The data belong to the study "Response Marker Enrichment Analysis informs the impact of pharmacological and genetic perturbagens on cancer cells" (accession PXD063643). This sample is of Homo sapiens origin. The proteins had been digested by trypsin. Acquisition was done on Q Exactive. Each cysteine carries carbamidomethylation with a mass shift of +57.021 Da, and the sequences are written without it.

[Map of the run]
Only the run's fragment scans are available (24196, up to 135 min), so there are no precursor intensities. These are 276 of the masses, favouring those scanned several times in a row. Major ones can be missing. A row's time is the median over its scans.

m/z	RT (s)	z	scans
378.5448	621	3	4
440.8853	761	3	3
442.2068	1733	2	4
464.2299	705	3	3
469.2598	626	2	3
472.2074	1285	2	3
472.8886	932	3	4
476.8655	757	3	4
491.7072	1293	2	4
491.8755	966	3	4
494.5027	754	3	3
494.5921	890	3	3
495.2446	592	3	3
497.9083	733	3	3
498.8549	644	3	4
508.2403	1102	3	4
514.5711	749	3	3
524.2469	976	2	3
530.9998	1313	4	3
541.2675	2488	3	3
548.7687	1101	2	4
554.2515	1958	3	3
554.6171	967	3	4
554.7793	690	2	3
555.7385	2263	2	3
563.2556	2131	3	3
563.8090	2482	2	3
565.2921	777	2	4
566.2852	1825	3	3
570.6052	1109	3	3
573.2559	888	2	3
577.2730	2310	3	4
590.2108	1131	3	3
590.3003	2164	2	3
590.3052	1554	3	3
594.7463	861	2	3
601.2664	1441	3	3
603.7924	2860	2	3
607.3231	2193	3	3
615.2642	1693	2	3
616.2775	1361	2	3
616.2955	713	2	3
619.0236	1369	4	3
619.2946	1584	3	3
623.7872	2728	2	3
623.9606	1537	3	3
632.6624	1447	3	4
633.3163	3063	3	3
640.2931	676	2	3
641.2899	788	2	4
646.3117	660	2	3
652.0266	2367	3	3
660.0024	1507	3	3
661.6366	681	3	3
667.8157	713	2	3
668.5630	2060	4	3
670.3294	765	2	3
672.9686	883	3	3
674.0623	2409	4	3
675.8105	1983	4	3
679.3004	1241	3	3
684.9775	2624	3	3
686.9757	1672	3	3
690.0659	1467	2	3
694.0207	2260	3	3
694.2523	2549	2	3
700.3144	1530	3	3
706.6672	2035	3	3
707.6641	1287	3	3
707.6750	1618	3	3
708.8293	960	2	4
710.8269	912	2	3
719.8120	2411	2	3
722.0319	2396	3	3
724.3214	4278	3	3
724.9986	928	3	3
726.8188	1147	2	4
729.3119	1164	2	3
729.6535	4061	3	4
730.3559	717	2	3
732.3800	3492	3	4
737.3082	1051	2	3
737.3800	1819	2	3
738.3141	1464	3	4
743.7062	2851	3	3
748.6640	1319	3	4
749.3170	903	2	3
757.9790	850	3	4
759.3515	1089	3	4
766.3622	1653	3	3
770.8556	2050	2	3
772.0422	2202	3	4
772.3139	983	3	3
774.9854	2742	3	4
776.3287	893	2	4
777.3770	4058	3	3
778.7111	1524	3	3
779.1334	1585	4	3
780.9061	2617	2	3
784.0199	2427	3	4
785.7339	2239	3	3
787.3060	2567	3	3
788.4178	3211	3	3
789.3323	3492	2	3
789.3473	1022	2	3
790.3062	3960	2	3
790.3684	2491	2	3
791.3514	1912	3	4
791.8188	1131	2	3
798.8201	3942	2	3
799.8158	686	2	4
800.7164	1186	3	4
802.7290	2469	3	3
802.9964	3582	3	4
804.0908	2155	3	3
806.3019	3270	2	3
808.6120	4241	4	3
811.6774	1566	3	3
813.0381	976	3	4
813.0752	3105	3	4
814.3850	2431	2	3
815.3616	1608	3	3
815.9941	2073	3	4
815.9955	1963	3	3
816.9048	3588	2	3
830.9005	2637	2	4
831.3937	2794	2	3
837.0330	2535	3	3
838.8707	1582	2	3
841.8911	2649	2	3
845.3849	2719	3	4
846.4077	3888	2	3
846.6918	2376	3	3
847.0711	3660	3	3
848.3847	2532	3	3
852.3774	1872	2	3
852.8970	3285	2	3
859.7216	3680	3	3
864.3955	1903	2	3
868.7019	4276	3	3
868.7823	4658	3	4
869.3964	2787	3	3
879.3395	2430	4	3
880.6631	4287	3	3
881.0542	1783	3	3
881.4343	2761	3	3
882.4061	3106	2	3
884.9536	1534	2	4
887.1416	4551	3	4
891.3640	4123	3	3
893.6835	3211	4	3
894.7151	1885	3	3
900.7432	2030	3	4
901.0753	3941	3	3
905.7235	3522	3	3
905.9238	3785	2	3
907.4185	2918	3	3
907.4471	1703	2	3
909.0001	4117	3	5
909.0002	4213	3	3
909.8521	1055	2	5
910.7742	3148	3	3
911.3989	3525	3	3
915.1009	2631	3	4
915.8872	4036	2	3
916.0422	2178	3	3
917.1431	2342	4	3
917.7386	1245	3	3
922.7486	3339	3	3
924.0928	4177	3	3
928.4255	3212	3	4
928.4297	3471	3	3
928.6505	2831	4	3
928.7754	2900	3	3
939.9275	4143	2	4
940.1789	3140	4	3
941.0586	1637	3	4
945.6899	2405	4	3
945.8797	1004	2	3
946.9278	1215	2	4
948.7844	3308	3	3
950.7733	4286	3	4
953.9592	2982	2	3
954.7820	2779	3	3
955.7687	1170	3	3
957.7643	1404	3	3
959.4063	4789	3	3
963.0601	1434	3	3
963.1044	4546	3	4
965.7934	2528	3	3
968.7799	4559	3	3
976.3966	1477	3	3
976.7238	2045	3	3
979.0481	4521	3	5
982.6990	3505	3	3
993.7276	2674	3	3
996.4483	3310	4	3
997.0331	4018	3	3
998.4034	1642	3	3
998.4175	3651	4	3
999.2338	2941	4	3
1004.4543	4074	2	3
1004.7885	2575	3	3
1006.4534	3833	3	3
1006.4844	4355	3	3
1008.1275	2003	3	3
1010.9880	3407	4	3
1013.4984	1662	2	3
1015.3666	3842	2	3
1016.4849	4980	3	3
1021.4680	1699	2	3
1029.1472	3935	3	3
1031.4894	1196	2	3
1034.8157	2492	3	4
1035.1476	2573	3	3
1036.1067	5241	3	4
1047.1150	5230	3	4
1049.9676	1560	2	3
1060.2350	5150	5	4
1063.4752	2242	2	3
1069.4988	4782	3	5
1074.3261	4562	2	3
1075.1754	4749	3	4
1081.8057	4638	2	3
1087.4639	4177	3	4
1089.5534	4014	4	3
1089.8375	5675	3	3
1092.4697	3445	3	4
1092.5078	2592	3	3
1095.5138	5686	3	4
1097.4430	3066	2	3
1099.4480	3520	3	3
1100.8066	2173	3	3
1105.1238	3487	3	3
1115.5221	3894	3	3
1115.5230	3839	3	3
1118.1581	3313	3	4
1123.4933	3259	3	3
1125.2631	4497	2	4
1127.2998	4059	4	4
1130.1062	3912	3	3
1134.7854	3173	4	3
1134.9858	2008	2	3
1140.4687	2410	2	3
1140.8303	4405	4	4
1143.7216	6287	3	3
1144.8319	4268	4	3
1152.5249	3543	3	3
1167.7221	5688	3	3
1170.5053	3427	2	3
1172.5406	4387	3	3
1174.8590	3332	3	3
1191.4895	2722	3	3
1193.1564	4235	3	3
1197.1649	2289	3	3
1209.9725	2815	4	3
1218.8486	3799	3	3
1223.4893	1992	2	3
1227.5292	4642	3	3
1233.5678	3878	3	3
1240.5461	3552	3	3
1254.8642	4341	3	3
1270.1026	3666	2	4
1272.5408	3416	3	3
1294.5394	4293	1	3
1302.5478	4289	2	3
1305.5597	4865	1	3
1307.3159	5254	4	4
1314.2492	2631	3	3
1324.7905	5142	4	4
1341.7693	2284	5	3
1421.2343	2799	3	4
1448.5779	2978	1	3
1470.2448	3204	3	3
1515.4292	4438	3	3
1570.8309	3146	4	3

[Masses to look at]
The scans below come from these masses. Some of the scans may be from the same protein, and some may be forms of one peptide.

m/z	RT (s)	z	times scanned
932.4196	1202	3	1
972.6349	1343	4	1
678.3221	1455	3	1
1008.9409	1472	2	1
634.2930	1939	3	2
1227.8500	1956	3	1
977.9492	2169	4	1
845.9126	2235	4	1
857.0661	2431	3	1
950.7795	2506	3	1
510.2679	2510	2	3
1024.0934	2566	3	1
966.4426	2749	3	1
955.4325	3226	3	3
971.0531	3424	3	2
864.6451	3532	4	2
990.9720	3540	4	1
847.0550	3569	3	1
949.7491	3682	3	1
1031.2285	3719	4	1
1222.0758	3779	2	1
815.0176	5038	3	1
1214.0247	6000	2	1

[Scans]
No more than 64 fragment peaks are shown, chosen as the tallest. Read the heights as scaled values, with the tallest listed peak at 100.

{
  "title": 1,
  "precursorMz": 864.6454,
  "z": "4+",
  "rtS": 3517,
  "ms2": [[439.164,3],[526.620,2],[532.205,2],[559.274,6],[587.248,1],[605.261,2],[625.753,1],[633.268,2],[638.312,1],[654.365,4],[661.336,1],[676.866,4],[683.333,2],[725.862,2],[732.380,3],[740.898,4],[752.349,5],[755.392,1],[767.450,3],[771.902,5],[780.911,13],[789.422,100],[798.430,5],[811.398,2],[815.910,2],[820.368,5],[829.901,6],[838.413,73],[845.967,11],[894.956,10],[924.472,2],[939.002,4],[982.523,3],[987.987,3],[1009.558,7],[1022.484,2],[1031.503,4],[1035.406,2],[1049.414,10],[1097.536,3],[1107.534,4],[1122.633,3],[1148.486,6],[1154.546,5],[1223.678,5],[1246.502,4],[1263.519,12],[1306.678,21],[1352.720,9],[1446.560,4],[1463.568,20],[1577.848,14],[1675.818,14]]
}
Call: VEMGTSSQNDVDMSWIPQETLNQINKAS[Phospho]PR, confident, 99%
Protein: Translocon-associated protein subunit alpha (SSR1, P43307)
Peak identities: 439.164 (y3), 559.274 (y14^3+), 587.248 (b6-H2O), 605.261 (b6), 638.312 (y5), 654.365 (y6-H3PO4), 661.336 (y11^2+), 676.866 (y12-H3PO4^2+), 683.333 (internal PQETLN), 725.862 (y12^2+), 740.898 (y13-H3PO4^2+), 752.349 (y6), 767.450 (y7-H3PO4), 789.422 (y14-H3PO4^2+), 829.901 (y14-NH3^2+), 838.413 (y14^2+), 845.967 (y15-H3PO4^2+), 894.956 (y15^2+), 939.002 (y16-H3PO4^2+), 982.523 (y17-H3PO4^2+), 987.987 (y16^2+), 1009.558 (y9-H3PO4), 1031.503 (y17^2+), 1049.414 (b10), 1107.534 (y9), 1122.633 (y10-H3PO4), 1148.486 (b11), 1154.546 (y19^2+), 1223.678 (y11-H3PO4), 1246.502 (b12-NH3), 1263.519 (b12), 1352.720 (y12-H3PO4), 1463.568 (b14-H2O), 1577.848 (y14-H3PO4), 1675.818 (y14)

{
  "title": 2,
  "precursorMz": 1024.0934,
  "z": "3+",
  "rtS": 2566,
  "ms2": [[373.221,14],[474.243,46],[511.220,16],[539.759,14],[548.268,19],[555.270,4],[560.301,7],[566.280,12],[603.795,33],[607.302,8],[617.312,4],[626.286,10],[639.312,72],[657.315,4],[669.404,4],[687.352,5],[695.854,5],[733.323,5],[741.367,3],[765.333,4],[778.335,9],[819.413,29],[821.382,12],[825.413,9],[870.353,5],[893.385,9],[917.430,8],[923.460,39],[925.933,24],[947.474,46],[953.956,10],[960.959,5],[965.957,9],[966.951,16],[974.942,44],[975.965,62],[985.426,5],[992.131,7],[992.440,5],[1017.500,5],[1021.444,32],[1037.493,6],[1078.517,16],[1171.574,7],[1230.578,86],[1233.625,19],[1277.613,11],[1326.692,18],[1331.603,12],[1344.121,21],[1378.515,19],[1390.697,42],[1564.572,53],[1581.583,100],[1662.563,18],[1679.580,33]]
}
Call: M[Oxidation]LPHAPGVQMQAIPEDAVHEDS[Phospho]GDEDGE, probable, 90%
Protein: Histone deacetylase 2 (HDAC2, Q92769)
Peak identities: 474.243 (b9^2+), 539.759 (b10^2+), 548.268 (b5-H2O), 566.280 (b5), 603.795 (b11^2+), 639.312 (b12^2+), 687.352 (b13-NH3^2+), 695.854 (b13^2+), 819.413 (b8), 947.474 (b9), 1078.517 (b10), 1277.613 (b12), 1326.692 (b13-CH4SO), 1390.697 (b13), 1662.563 (y15-H2O)

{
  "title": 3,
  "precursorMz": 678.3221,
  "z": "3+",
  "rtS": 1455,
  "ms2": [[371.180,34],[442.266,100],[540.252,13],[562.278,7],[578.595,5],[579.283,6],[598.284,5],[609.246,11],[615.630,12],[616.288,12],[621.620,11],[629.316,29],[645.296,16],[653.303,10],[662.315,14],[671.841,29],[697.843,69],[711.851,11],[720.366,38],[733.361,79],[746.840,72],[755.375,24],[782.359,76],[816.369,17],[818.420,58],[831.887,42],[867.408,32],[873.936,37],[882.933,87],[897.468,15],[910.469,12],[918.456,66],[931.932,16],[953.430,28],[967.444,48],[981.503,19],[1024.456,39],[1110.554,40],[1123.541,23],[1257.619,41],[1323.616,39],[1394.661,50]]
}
Call: VAEAVAHFEAQRDS[Phospho]PPTK, confident, 98%
Protein: F-box only protein 46 (FBXO46, Q6PJ61)
Peak identities: 442.266 (y4), 540.252 (y9^2+), 621.620 (y16^3+), 629.316 (y11-H3PO4^2+), 697.843 (y12-H3PO4^2+), 733.361 (y13-H3PO4^2+), 746.840 (y12^2+), 782.359 (y13^2+), 818.420 (y15-H3PO4^2+), 831.887 (y14^2+), 867.408 (y15^2+), 882.933 (y16-H3PO4^2+), 910.469 (y8-H3PO4), 918.456 (y17-H3PO4^2+), 931.932 (y16^2+), 967.444 (y17^2+), 981.503 (y9-H3PO4), 1110.554 (y10-H3PO4), 1257.619 (y11-H3PO4), 1394.661 (y12-H3PO4)

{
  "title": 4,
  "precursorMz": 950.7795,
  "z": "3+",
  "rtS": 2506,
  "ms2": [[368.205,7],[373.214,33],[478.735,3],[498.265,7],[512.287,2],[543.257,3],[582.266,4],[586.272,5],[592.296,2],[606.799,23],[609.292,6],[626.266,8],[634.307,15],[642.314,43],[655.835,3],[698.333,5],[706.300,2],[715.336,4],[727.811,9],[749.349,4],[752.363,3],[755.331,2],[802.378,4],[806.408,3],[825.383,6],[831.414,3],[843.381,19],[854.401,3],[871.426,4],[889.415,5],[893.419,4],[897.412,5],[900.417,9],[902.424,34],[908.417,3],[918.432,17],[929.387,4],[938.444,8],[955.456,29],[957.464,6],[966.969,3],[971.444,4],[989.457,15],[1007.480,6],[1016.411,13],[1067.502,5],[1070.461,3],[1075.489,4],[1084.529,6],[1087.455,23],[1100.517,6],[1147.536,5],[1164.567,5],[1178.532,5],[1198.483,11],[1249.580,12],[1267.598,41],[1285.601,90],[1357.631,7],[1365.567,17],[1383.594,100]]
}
Call: ISEEQQQLQQALAPAQASSNSST[Phospho]PTR, possible, 40%; else ISEEQQQLQQALAPAQASSNSS[Phospho]TPTR, unlikely, 20%; else ISEEQQQLQQALAPAQASSNS[Phospho]STPTR, unlikely, 20%; else ISEEQQQLQQALAPAQASS[Phospho]NSSTPTR, unlikely, 5%
Protein: Isoform 5 of Golgin subfamily A member 4 (GOLGA4, Q13439-5) (or a close relative)
Peak identities (first sequence): 373.214 (y3), 498.265 (internal QQQL), 715.336 (b6), 727.811 (y14^2+), 825.383 (b7-H2O), 843.381 (b7), 918.432 (y9-H3PO4), 929.387 (y8), 938.444 (b8-H2O), 989.457 (y10-H3PO4), 1016.411 (y9), 1067.502 (b9-NH3), 1084.529 (b9), 1087.455 (y10), 1198.483 (y11-NH3), 1285.601 (y13-H3PO4), 1365.567 (y13-H2O), 1383.594 (y13)

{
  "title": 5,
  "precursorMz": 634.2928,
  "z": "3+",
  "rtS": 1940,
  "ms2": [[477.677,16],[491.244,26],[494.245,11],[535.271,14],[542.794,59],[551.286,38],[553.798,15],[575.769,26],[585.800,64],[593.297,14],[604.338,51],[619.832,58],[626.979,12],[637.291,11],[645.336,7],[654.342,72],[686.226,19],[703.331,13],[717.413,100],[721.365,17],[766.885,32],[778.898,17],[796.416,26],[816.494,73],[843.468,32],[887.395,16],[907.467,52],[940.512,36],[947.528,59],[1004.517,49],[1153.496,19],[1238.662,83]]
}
Call: IS[Phospho]SKS[Phospho]PGHMVILDQTK, likely, 70%; else ISS[Phospho]KS[Phospho]PGHMVILDQTK, unlikely, 30%
Protein: SAFB-like transcription modulator (SLTM, Q9NWH9)
Peak identities (first sequence): 477.677 (b8^2+), 491.244 (y4), 542.794 (y9^2+), 604.338 (y5), 619.832 (y11^2+), 654.342 (y12-H3PO4^2+), 703.331 (y12^2+), 717.413 (y6), 816.494 (y7), 947.528 (y8), 1238.662 (y11)

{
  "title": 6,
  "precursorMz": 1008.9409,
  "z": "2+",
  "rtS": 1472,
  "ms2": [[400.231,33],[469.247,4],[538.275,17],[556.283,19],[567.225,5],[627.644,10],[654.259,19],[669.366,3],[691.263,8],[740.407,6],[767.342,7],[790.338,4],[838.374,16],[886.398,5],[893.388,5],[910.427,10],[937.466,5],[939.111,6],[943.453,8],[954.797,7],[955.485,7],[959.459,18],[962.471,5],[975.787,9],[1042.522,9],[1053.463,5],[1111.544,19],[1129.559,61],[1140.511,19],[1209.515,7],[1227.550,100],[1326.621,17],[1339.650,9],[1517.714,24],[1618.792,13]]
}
Call: NVSTCEVSSSQAISS[Phospho]PQR, confident, 98%
Protein: Homeodomain-interacting protein kinase 2 (HIPK2, Q9H2X6)
Peak identities: 400.231 (y3), 469.247 (y4-H3PO4), 556.283 (y5-H3PO4), 567.225 (y4), 654.259 (y5), 669.366 (y6-H3PO4), 691.263 (b6), 740.407 (y7-H3PO4), 767.342 (y6), 790.338 (b7), 838.374 (y7), 893.388 (y16-H2O^2+), 955.485 (y9-H3PO4), 1042.522 (y10-H3PO4), 1053.463 (y9), 1129.559 (y11-H3PO4), 1140.511 (y10), 1209.515 (y11-H2O), 1227.550 (y11), 1326.621 (y12), 1517.714 (y14-H3PO4)

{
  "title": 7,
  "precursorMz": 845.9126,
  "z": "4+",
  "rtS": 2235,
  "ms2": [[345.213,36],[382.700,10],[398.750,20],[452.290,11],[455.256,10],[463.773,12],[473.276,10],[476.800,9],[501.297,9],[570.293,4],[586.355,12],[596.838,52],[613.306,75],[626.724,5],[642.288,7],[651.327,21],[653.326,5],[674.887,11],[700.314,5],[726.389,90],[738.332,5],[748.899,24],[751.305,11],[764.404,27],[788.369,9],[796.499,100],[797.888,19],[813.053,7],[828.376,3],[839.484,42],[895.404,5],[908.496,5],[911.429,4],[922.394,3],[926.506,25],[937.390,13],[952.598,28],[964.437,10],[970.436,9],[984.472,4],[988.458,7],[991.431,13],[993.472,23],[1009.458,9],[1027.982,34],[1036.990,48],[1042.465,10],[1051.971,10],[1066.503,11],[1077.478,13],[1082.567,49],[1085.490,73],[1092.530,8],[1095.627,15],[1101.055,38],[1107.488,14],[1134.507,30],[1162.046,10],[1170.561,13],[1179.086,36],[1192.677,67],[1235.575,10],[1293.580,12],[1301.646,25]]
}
Call: RGAAAADLLSSS[Phospho]PESQHGGTQSPGGGQPLLQPTK, possible, 55%; else RGAAAADLLSSSPESQHGGTQS[Phospho]PGGGQPLLQPTK, unlikely, 15%; else RGAAAADLLSS[Phospho]SPESQHGGTQSPGGGQPLLQPTK, unlikely, 10%
Protein: Tyrosine-protein phosphatase non-receptor type 23 (PTPN23, Q9H3S7)
Peak identities (first sequence): 345.213 (y3), 398.750 (y7^2+), 452.290 (internal QPLL), 455.256 (y4-H2O), 473.276 (y4), 586.355 (y5), 596.838 (y12^2+), 613.306 (b7), 726.389 (b8), 738.332 (b15-H2O^2+), 796.499 (y7), 839.484 (b9), 908.496 (b10-H2O), 926.506 (b10), 1042.465 (b21-H2O^2+), 1082.567 (b12-H3PO4), 1092.530 (y22-NH3^2+), 1095.627 (y11), 1101.055 (y22^2+), 1134.507 (b23-H2O^2+), 1179.086 (y24-H3PO4^2+), 1192.677 (y12)

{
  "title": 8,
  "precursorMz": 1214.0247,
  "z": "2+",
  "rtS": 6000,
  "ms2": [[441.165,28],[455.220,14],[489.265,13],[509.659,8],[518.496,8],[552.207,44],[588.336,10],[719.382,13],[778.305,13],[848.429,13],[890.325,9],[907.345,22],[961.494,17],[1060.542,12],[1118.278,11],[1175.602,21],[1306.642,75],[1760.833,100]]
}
Call: QQDS[Phospho]QPEEVMDVLEMVENVK, probable, 90%
Protein: Pinin (PNN, Q9H307)
Peak identities: 441.165 (b4-H3PO4), 489.265 (y4), 588.336 (y5), 719.382 (y6), 848.429 (y7), 961.494 (y8), 1175.602 (y10), 1306.642 (y11), 1760.833 (y15)

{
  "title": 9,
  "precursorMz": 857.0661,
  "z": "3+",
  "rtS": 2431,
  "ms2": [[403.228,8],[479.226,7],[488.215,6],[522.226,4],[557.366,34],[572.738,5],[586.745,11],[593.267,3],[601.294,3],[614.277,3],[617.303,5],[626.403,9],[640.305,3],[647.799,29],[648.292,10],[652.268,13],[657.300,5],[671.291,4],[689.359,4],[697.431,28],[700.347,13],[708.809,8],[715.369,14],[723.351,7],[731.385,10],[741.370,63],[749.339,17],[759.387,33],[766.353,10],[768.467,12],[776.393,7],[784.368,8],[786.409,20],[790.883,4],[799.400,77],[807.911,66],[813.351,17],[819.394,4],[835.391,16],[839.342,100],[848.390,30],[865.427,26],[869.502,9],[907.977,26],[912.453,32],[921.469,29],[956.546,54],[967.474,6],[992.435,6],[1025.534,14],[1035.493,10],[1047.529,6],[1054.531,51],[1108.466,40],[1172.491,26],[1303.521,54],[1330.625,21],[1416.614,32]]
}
Call: SSSSSSQPEHSAMLVSTAAS[Phospho]PSLIK, probable, 90%
Protein: Lamina-associated polypeptide 2, isoform alpha (TMPO, P42166)
Peak identities: 557.366 (y5), 586.745 (b12^2+), 652.268 (b13^2+), 697.431 (y7-H3PO4), 708.809 (b14^2+), 749.339 (b15-H2O^2+), 768.467 (y8-H3PO4), 869.502 (y9-H3PO4), 956.546 (y10-H3PO4), 967.474 (y9), 1054.531 (y10), 1172.491 (b12), 1303.521 (b13), 1416.614 (b14)

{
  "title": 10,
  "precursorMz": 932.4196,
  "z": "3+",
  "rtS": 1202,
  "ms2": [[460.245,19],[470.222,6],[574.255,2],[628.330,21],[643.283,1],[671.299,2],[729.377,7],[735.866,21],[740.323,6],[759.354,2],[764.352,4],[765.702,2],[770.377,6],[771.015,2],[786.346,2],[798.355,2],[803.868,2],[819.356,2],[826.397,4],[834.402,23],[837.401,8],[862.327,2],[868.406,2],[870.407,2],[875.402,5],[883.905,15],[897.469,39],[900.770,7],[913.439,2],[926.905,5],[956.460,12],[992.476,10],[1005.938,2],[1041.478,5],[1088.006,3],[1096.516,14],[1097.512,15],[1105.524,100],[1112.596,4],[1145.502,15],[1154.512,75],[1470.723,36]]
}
Call: TSPTTPEASATNS[Phospho]PCTSKPATPAPSEK, probable, 90%
Protein: Chromodomain-helicase-DNA-binding protein 3 (CHD3, Q12873)
Peak identities: 460.245 (y4), 470.222 (b5-H2O), 628.330 (y6), 729.377 (y7), 735.866 (y14^2+), 770.377 (y15-H3PO4^2+), 819.356 (y15^2+), 897.469 (y9), 913.439 (y18-H3PO4^2+), 926.905 (y17^2+), 992.476 (y20-H3PO4^2+), 1005.938 (y19^2+), 1105.524 (y22-H3PO4^2+), 1112.596 (y11), 1145.502 (y22-H2O^2+), 1154.512 (y22^2+), 1470.723 (y14)

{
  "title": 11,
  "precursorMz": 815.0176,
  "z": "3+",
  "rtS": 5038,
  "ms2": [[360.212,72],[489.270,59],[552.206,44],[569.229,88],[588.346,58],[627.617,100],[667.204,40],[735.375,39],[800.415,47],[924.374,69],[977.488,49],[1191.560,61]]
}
Against scan 8, this peptide measures about 16.00 Da heavier. Shared peaks include scan 8's y4 and y5. Shifted by that mass: scan 8's y6 to 735.375, y8 to 977.488.
Call: QQDS[Phospho]QPEEVMDVLEM[Oxidation]VENVK, probable, 90%
Protein: Pinin (PNN, Q9H307)
Peak identities: 489.270 (y4), 569.229 (b5-H3PO4), 588.346 (y5), 667.204 (b5), 735.375 (y6), 800.415 (y7-CH4SO), 924.374 (b8-H3PO4), 977.488 (y8)

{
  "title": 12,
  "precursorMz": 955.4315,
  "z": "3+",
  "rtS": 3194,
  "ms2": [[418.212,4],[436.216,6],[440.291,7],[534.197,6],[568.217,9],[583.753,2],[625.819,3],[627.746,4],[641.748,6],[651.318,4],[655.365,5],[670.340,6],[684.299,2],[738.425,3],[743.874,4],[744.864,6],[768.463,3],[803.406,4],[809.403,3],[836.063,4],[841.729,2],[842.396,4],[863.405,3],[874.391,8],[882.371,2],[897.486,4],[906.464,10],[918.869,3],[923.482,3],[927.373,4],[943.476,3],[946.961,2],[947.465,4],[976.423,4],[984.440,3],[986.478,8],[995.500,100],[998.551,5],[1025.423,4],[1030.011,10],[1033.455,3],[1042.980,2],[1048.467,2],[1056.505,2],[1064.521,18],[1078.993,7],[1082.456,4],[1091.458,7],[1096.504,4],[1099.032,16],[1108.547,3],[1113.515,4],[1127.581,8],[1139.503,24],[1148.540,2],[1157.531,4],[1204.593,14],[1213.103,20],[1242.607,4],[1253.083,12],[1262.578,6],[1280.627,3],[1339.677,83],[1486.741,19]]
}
Call: GSVPLSS[Phospho]S[Phospho]PPATHFPDETEITNPVPK, possible, 45%; else GS[Phospho]VPLSSS[Phospho]PPATHFPDETEITNPVPK, possible, 40%; else GSVPLS[Phospho]SS[Phospho]PPATHFPDETEITNPVPK, unlikely, 15%
Protein: DNA topoisomerase 2-alpha (TOP2A, P11388)
Peak identities (first sequence): 440.291 (y4), 655.365 (y6), 670.340 (y12^2+), 743.874 (y13^2+), 768.463 (y7), 803.406 (y14-H2O^2+), 874.391 (y23^3+), 897.486 (y8), 946.961 (y17^2+), 986.478 (y18-H2O^2+), 995.500 (y18^2+), 998.551 (y9), 1030.011 (y19-H3PO4^2+), 1078.993 (y19^2+), 1113.515 (y20-H3PO4^2+), 1127.581 (y10), 1242.607 (y11), 1262.578 (y22^2+), 1339.677 (y12), 1486.741 (y13)

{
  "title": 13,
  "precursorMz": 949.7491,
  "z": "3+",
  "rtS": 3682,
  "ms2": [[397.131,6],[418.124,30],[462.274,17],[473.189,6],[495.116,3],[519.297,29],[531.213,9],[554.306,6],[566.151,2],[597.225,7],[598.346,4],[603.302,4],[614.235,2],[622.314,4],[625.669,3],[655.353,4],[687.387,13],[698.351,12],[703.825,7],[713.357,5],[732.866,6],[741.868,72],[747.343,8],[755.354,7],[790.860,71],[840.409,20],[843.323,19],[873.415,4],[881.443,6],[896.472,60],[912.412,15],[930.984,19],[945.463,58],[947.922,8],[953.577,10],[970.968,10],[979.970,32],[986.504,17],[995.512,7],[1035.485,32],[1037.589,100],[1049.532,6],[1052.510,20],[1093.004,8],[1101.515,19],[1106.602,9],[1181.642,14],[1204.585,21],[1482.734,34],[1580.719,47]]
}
Call: no reliable match

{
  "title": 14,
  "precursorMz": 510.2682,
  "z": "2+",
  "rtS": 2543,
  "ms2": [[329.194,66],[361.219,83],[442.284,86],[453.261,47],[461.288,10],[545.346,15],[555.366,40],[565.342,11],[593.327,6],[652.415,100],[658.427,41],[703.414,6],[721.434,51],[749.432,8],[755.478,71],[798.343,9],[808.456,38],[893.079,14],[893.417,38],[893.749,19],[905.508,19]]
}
Call: SLS[Phospho]PILPGR, confident, 98%
Protein: Rho guanine nucleotide exchange factor 18 (ARHGEF18, Q6ZSZ5)
Peak identities: 329.194 (y3), 361.219 (y7-H3PO4^2+), 442.284 (y4), 461.288 (precursor-H3PO4^2+), 555.366 (y5), 652.415 (y6), 721.434 (y7-H3PO4)

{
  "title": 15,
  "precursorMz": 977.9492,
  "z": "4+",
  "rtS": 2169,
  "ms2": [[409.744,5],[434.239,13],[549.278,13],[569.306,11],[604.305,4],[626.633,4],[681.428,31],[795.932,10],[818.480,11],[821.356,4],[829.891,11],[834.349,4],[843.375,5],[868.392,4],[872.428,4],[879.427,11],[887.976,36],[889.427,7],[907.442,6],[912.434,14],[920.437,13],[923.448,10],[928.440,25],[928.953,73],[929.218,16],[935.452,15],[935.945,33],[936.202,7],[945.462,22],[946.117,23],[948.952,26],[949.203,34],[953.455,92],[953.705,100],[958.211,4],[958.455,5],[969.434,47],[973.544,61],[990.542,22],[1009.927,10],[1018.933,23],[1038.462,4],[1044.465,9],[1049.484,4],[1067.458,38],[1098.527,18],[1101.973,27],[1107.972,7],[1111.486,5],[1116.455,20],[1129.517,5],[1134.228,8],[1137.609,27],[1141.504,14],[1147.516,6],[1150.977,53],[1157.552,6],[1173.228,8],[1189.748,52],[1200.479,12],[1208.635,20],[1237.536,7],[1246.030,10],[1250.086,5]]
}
Call: S[Phospho]PQNSHSHSTPSSSVRPNS[Phospho]PSPTALAFGDHPIVQPK, unlikely, 30%; else S[Phospho]PQNSHSHST[Phospho]PSSSVRPNSPSPTALAFGDHPIVQPK, unlikely, 10%; else SPQNSHSHST[Phospho]PSSSVRPNS[Phospho]PSPTALAFGDHPIVQPK, unlikely, 5%
Protein: Serine/threonine-protein kinase tousled-like 1 (TLK1, Q9UKI8), if the peptide is right
Peak identities (first sequence): 409.744 (y7^2+), 569.306 (y10^2+), 681.428 (y6), 795.932 (y15^2+), 818.480 (y7), 829.891 (b16-H3PO4^2+), 887.976 (y17^2+), 936.202 (y35^4+), 953.455 (precursor-H3PO4^4+), 953.705 (precursor-H3PO4^4+ 13C), 990.542 (y9), 1018.933 (b19-H3PO4^2+), 1067.458 (b20-H3PO4^2+), 1116.455 (b20^2+), 1137.609 (y10), 1150.977 (b21-H2O^2+), 1208.635 (y11)

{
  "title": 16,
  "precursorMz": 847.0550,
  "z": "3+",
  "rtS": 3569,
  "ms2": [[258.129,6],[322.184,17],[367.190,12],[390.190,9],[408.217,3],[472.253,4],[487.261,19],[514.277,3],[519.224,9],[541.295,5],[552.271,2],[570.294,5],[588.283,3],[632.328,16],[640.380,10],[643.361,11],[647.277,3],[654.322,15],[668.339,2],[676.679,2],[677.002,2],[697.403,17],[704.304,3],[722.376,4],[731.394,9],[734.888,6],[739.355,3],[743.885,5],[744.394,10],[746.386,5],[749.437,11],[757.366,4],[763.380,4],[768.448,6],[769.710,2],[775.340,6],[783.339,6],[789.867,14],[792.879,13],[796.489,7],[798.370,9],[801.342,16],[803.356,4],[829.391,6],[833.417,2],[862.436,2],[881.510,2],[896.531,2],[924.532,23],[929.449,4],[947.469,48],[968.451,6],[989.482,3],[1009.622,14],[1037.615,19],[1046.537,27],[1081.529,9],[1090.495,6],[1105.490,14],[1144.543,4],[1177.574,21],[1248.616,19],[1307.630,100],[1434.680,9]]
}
Call: MVIQGPSS[Phospho]PQGEAMVTDVLEDQK, likely, 65%; else MVIQGPS[Phospho]SPQGEAMVTDVLEDQK, unlikely, 25%
Protein: TP53-binding protein 1 (TP53BP1, Q12888)
Peak identities (first sequence): 632.328 (y5), 731.394 (y6), 829.391 (y7-NH3), 947.469 (y8), 1046.537 (y9), 1177.574 (y10), 1248.616 (y11), 1434.680 (y13)

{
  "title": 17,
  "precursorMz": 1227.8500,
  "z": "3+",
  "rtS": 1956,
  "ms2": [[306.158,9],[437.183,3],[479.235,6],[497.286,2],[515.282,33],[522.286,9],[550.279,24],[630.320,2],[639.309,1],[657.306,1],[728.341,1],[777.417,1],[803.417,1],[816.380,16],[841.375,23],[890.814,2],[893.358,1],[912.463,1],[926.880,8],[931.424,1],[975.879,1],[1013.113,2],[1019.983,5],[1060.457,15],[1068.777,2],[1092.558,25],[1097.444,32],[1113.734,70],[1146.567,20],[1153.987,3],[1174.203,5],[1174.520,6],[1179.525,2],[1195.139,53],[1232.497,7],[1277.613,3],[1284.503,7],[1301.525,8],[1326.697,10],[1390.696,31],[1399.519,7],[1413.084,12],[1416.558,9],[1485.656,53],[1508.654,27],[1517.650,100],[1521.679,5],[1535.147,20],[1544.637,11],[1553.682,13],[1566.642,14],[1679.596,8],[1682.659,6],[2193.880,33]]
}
Compared with scan 2, the neutral mass is about 611.27 Da heavier. Shared peaks include scan 2's b12, b12^2+ and b13.
Call: MLPHAPGVQM[Oxidation]QAIPEDAVHEDS[Phospho]GDEDGEDPDKR, confident, 99%
Protein: Histone deacetylase 2 (HDAC2, Q92769)
Peak identities: 306.158 (internal PHA), 479.235 (b4), 497.286 (y4-H2O), 522.286 (a5), 550.279 (b5), 630.320 (y5), 639.309 (b12^2+), 657.306 (internal PGVQM[Oxidation]Q), 803.417 (b8), 816.380 (y7), 890.814 (y15^2+), 926.880 (y17-H3PO4^2+), 931.424 (y8), 975.879 (y17^2+), 1019.983 (b19^2+), 1060.457 (y9), 1097.444 (y20-H3PO4^2+), 1153.987 (y21-H3PO4^2+), 1232.497 (y11), 1277.613 (b12), 1301.525 (y12-H3PO4), 1326.697 (b13-CH4SO), 1390.696 (b13), 1399.519 (y12), 1413.084 (b27-H3PO4^2+), 1416.558 (y13-H3PO4), 1517.650 (y28-H3PO4^2+), 1535.147 (b29-H3PO4^2+), 1566.642 (y28^2+), 1682.659 (y15-H3PO4), 2193.880 (y20-H3PO4)

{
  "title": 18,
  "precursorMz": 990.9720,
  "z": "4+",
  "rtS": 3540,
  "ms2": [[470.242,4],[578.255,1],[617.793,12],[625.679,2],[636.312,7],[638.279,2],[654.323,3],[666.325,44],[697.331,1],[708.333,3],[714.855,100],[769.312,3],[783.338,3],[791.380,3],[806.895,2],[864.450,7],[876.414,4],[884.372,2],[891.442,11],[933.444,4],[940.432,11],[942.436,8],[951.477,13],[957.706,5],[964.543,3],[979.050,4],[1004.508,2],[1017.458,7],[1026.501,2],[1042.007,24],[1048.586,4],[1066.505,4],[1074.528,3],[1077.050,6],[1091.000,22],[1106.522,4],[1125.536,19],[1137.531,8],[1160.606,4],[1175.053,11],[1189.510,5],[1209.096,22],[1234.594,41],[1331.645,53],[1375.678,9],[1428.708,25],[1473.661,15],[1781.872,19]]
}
Call: SLS[Phospho]PILPGRHS[Phospho]PAPPPDPGFPAPSPPPADSPSEGFSLK, likely, 80%; else S[Phospho]LSPILPGRHS[Phospho]PAPPPDPGFPAPSPPPADSPSEGFSLK, unlikely, 10%
Protein: Rho guanine nucleotide exchange factor 18 (ARHGEF18, Q6ZSZ5)
Peak identities (first sequence): 470.242 (internal PGFPA), 578.255 (b5), 617.793 (y12^2+), 666.325 (y13^2+), 714.855 (y14^2+), 806.895 (y16^2+), 864.450 (y8), 891.442 (b17-H3PO4^2+), 940.432 (b17^2+), 951.477 (y9), 1017.458 (b19^2+), 1042.007 (b20-H3PO4^2+), 1066.505 (y10), 1091.000 (b20^2+), 1137.531 (y11), 1175.053 (b22^2+), 1234.594 (y12), 1331.645 (y13), 1375.678 (b13-H3PO4), 1428.708 (y14), 1473.661 (b13), 1781.872 (b17-H3PO4)

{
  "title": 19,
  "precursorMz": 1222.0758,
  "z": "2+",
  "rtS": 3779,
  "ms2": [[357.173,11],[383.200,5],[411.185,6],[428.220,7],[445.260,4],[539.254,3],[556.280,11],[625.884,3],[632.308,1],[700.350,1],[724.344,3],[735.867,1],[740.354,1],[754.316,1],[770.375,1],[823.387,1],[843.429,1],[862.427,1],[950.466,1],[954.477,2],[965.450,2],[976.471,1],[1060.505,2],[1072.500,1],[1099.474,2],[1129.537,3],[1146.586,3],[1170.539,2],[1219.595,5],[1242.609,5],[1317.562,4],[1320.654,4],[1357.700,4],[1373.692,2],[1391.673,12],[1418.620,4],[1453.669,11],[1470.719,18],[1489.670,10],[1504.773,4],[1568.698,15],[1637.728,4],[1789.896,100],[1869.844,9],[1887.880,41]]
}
Call: LNEAQPSTIATSMRDSLIDSLT[Phospho], likely, 70%; else LNEAQPSTIATSMRDS[Phospho]LIDSLT, unlikely, 5%; else LNEAQPSTIATSMRDSLIDS[Phospho]LT, unlikely, 5%
Protein: Eukaryotic translation initiation factor 6 (EIF6, P56537)
Peak identities (first sequence): 357.173 (b3), 411.185 (b4-NH3), 428.220 (b4), 539.254 (b5-NH3), 556.280 (b5), 740.354 (b7), 823.387 (b8-H2O), 954.477 (b9), 1219.595 (y11-H3PO4), 1317.562 (y11), 1320.654 (y12-H3PO4), 1391.673 (y13-H3PO4), 1418.620 (y12), 1489.670 (y13), 1504.773 (y14-H3PO4), 1789.896 (y17-H3PO4), 1869.844 (y17-H2O), 1887.880 (y17)

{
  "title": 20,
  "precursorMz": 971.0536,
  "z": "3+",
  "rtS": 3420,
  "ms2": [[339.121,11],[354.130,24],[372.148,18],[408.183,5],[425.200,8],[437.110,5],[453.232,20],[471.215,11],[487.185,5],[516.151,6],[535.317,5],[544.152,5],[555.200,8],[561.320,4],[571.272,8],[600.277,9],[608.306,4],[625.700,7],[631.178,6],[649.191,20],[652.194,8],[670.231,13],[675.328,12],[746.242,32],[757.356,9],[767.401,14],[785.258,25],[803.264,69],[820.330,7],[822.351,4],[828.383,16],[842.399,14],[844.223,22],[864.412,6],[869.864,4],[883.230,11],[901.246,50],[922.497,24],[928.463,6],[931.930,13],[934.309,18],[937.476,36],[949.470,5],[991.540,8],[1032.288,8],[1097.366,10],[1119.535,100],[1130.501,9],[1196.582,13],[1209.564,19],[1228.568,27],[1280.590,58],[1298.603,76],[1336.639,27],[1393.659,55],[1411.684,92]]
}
Call: ENQVVELHYDAICQYM[Oxidation]GPS[Phospho]DTDDD via the M+1 peak, possible, 60%; else ENQVVELHYDAICQYM[Oxidation]GPSDT[Phospho]DDD via the M+1 peak, unlikely, 30%
Protein: G-patch domain and KOW motifs-containing protein (GPKOW, Q92917)
Peak identities (first sequence): 372.148 (b3), 437.110 (internal GPS[Phospho]D), 471.215 (b4), 649.191 (y6-H3PO4), 746.242 (y7-H3PO4), 803.264 (y8-H3PO4), 844.223 (y7), 883.230 (y8-H2O), 901.246 (y8), 931.930 (b15^2+), 949.470 (b8), 1209.564 (b10-H2O), 1280.590 (b11-H2O), 1298.603 (b11), 1393.659 (b12-H2O), 1411.684 (b12)

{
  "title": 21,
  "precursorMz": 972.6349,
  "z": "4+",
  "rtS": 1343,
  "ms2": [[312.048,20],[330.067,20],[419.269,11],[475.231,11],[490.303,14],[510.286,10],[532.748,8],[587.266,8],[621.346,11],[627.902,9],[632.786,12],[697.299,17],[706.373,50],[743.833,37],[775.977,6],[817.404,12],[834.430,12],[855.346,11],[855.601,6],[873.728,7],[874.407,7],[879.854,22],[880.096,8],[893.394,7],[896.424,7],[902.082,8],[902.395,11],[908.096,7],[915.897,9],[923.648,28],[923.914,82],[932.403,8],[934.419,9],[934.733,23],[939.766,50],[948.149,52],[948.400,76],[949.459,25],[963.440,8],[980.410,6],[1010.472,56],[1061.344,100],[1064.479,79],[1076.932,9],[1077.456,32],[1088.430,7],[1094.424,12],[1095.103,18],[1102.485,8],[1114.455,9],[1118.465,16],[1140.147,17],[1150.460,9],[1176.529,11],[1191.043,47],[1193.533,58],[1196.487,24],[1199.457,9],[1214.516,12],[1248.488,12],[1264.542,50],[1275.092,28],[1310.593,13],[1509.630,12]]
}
Call: FKPHPSNMM[Oxidation]SKLS[Phospho]S[Phospho]EDEEEDEAEDDQSEASGKK, unlikely, 20%; else FKPHPSNM[Oxidation]MSKLS[Phospho]S[Phospho]EDEEEDEAEDDQSEASGKK, unlikely, 20%; else FKPHPSNM[Oxidation]MS[Phospho]KLS[Phospho]SEDEEEDEAEDDQSEASGKK, unlikely, 10%; else FKPHPSNM[Oxidation]MS[Phospho]KLSS[Phospho]EDEEEDEAEDDQSEASGKK, unlikely, 10%
Protein: Neuroguidin (NGDN, Q8NEJ9), if the peptide is right
Peak identities (first sequence): 419.269 (y4), 475.231 (y9^2+), 490.303 (y5), 510.286 (b4), 532.748 (y10^2+), 587.266 (b10^2+), 632.786 (y12^2+), 697.299 (y13^2+), 706.373 (y7), 817.404 (y8-NH3), 834.430 (y8), 948.149 (precursor-H3PO4^4+), 948.400 (y17^2+), 949.459 (y9), 1064.479 (y10), 1076.932 (b18-H3PO4^2+), 1193.533 (y11), 1264.542 (y12)

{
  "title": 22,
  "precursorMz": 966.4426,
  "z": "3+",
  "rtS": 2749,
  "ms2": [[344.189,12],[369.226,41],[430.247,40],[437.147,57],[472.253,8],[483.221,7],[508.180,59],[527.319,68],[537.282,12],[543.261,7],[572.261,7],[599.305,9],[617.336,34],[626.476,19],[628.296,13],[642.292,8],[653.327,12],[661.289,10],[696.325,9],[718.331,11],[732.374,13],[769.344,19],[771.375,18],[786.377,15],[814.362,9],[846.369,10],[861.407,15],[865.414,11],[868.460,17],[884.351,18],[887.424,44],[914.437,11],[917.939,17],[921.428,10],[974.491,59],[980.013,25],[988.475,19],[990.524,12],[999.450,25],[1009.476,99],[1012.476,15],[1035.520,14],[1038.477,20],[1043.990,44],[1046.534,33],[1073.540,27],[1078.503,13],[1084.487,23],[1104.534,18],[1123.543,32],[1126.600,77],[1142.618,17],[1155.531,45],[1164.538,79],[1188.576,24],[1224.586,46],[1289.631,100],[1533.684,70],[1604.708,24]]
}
Call: MVIQGPSS[Phospho]PQGEAM[Oxidation]VTDVLEDQKEGR, probable, 85%
Protein: TP53-binding protein 1 (TP53BP1, Q12888)
Peak identities: 472.253 (b4), 483.221 (internal PQGEA), 537.282 (y9^2+), 617.336 (y5), 732.374 (y6), 861.407 (y7), 974.491 (y8), 1009.476 (y18^2+), 1043.990 (y19-H3PO4^2+), 1073.540 (y9), 1164.538 (y22-H3PO4^2+), 1188.576 (y10), 1289.631 (y11)

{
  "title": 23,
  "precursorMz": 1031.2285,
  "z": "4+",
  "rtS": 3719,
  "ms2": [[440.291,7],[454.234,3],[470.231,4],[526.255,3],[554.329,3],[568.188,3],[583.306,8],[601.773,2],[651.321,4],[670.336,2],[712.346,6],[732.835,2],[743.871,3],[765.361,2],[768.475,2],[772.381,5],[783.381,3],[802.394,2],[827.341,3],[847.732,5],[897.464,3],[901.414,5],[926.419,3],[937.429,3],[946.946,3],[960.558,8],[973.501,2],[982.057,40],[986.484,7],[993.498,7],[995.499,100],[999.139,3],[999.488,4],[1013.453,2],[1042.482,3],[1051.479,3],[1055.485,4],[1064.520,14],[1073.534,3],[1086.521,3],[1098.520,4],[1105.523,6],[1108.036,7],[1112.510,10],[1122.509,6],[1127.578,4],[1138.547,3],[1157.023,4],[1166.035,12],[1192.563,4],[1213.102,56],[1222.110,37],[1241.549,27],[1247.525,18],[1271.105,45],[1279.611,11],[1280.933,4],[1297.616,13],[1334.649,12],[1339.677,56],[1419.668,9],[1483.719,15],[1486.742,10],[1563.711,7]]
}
Call: S[Phospho]VVSDLEADDVKGSVPLSSS[Phospho]PPATHFPDETEITNPVPK, possible, 40%; else SVVS[Phospho]DLEADDVKGSVPLSSS[Phospho]PPATHFPDETEITNPVPK, unlikely, 30%; else S[Phospho]VVSDLEADDVKGSVPLSS[Phospho]SPPATHFPDETEITNPVPK, unlikely, 5%; else SVVS[Phospho]DLEADDVKGSVPLSS[Phospho]SPPATHFPDETEITNPVPK, unlikely, 5%
Protein: DNA topoisomerase 2-alpha (TOP2A, P11388)
Peak identities (first sequence): 440.291 (y4), 470.231 (b5-H3PO4), 554.329 (y5), 583.306 (b6-H3PO4), 651.321 (internal PPATHF), 670.336 (y12^2+), 712.346 (b7-H3PO4), 743.871 (y13^2+), 768.475 (y7), 783.381 (b8-H3PO4), 847.732 (y23^3+), 986.484 (y18-H2O^2+), 995.499 (y18^2+), 1013.453 (b10-H3PO4), 1073.534 (y20-H3PO4^2+), 1112.510 (b11-H3PO4), 1122.509 (y20^2+), 1127.578 (y10), 1157.023 (y21-H2O^2+), 1166.035 (y21^2+), 1222.110 (y23-H3PO4^2+), 1241.549 (b24-NH3^2+), 1271.105 (y23^2+), 1297.616 (b13-H3PO4), 1339.677 (y12), 1483.719 (b15-H3PO4), 1486.742 (y13), 1563.711 (b15-H2O)

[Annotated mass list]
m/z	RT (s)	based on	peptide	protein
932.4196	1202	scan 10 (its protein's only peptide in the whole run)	TSPTTPEASATNS[Phospho]PCTSKPATPAPSEK	CHD3 (rests on one peptide)
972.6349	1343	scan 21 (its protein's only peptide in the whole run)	FKPHPSNMM[Oxidation]SKLS[Phospho]S[Phospho]EDEEEDEAEDDQSEASGKK (only a guess)	NGDN, if the peptide is right (rests on one peptide)
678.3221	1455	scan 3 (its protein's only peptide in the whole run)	VAEAVAHFEAQRDS[Phospho]PPTK	FBXO46 (rests on one peptide)
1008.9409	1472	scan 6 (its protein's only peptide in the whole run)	NVSTCEVSSSQAISS[Phospho]PQR	HIPK2 (rests on one peptide)
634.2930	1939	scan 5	IS[Phospho]SKS[Phospho]PGHMVILDQTK (site uncertain)	SLTM
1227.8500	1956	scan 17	MLPHAPGVQM[Oxidation]QAIPEDAVHEDS[Phospho]GDEDGEDPDKR	HDAC2
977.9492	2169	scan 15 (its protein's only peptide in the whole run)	S[Phospho]PQNSHSHSTPSSSVRPNS[Phospho]PSPTALAFGDHPIVQPK (only a guess)	TLK1, if the peptide is right (rests on one peptide)
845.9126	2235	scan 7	RGAAAADLLSSS[Phospho]PESQHGGTQSPGGGQPLLQPTK (site uncertain)	PTPN23
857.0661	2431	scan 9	SSSSSSQPEHSAMLVSTAAS[Phospho]PSLIK	TMPO
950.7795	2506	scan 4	ISEEQQQLQQALAPAQASSNSST[Phospho]PTR (site uncertain)	GOLGA4 (or a close relative)
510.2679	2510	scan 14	SLS[Phospho]PILPGR	ARHGEF18
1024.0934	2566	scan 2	M[Oxidation]LPHAPGVQMQAIPEDAVHEDS[Phospho]GDEDGE	HDAC2
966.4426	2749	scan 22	MVIQGPSS[Phospho]PQGEAM[Oxidation]VTDVLEDQKEGR	TP53BP1
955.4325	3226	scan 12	GSVPLSS[Phospho]S[Phospho]PPATHFPDETEITNPVPK (site uncertain)	TOP2A
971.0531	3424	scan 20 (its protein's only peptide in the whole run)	ENQVVELHYDAICQYM[Oxidation]GPS[Phospho]DTDDD via the M+1 peak (site uncertain)	GPKOW (rests on one peptide)
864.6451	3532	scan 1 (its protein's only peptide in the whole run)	VEMGTSSQNDVDMSWIPQETLNQINKAS[Phospho]PR	SSR1 (rests on one peptide)
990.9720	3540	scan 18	SLS[Phospho]PILPGRHS[Phospho]PAPPPDPGFPAPSPPPADSPSEGFSLK (site uncertain)	ARHGEF18
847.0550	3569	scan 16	MVIQGPSS[Phospho]PQGEAMVTDVLEDQK (site uncertain)	TP53BP1
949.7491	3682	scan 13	unknown	-
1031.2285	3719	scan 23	S[Phospho]VVSDLEADDVKGSVPLSSS[Phospho]PPATHFPDETEITNPVPK (site uncertain)	TOP2A
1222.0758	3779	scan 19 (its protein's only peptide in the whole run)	LNEAQPSTIATSMRDSLIDSLT[Phospho] (site uncertain)	EIF6 (rests on one peptide)
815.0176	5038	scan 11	QQDS[Phospho]QPEEVMDVLEM[Oxidation]VENVK	PNN
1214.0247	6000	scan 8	QQDS[Phospho]QPEEVMDVLEMVENVK	PNN

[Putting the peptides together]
- Scans 2 and 17: 2 peptides of Histone deacetylase 2 (HDAC2, Q92769). These scans cover residues 373-405 of its 488 residues.
- Scans 12 and 23: 2 peptides of DNA topoisomerase 2-alpha (TOP2A, P11388). These scans cover residues 1374-1411 of its 1531 residues.
- Scans 14 and 18: 2 peptides of Rho guanine nucleotide exchange factor 18 (ARHGEF18, Q6ZSZ5). These scans cover residues 1289-1326 of its 1361 residues.
- Scans 16 and 22: 2 peptides of TP53-binding protein 1 (TP53BP1, Q12888). These scans cover residues 1107-1132 of its 1972 residues.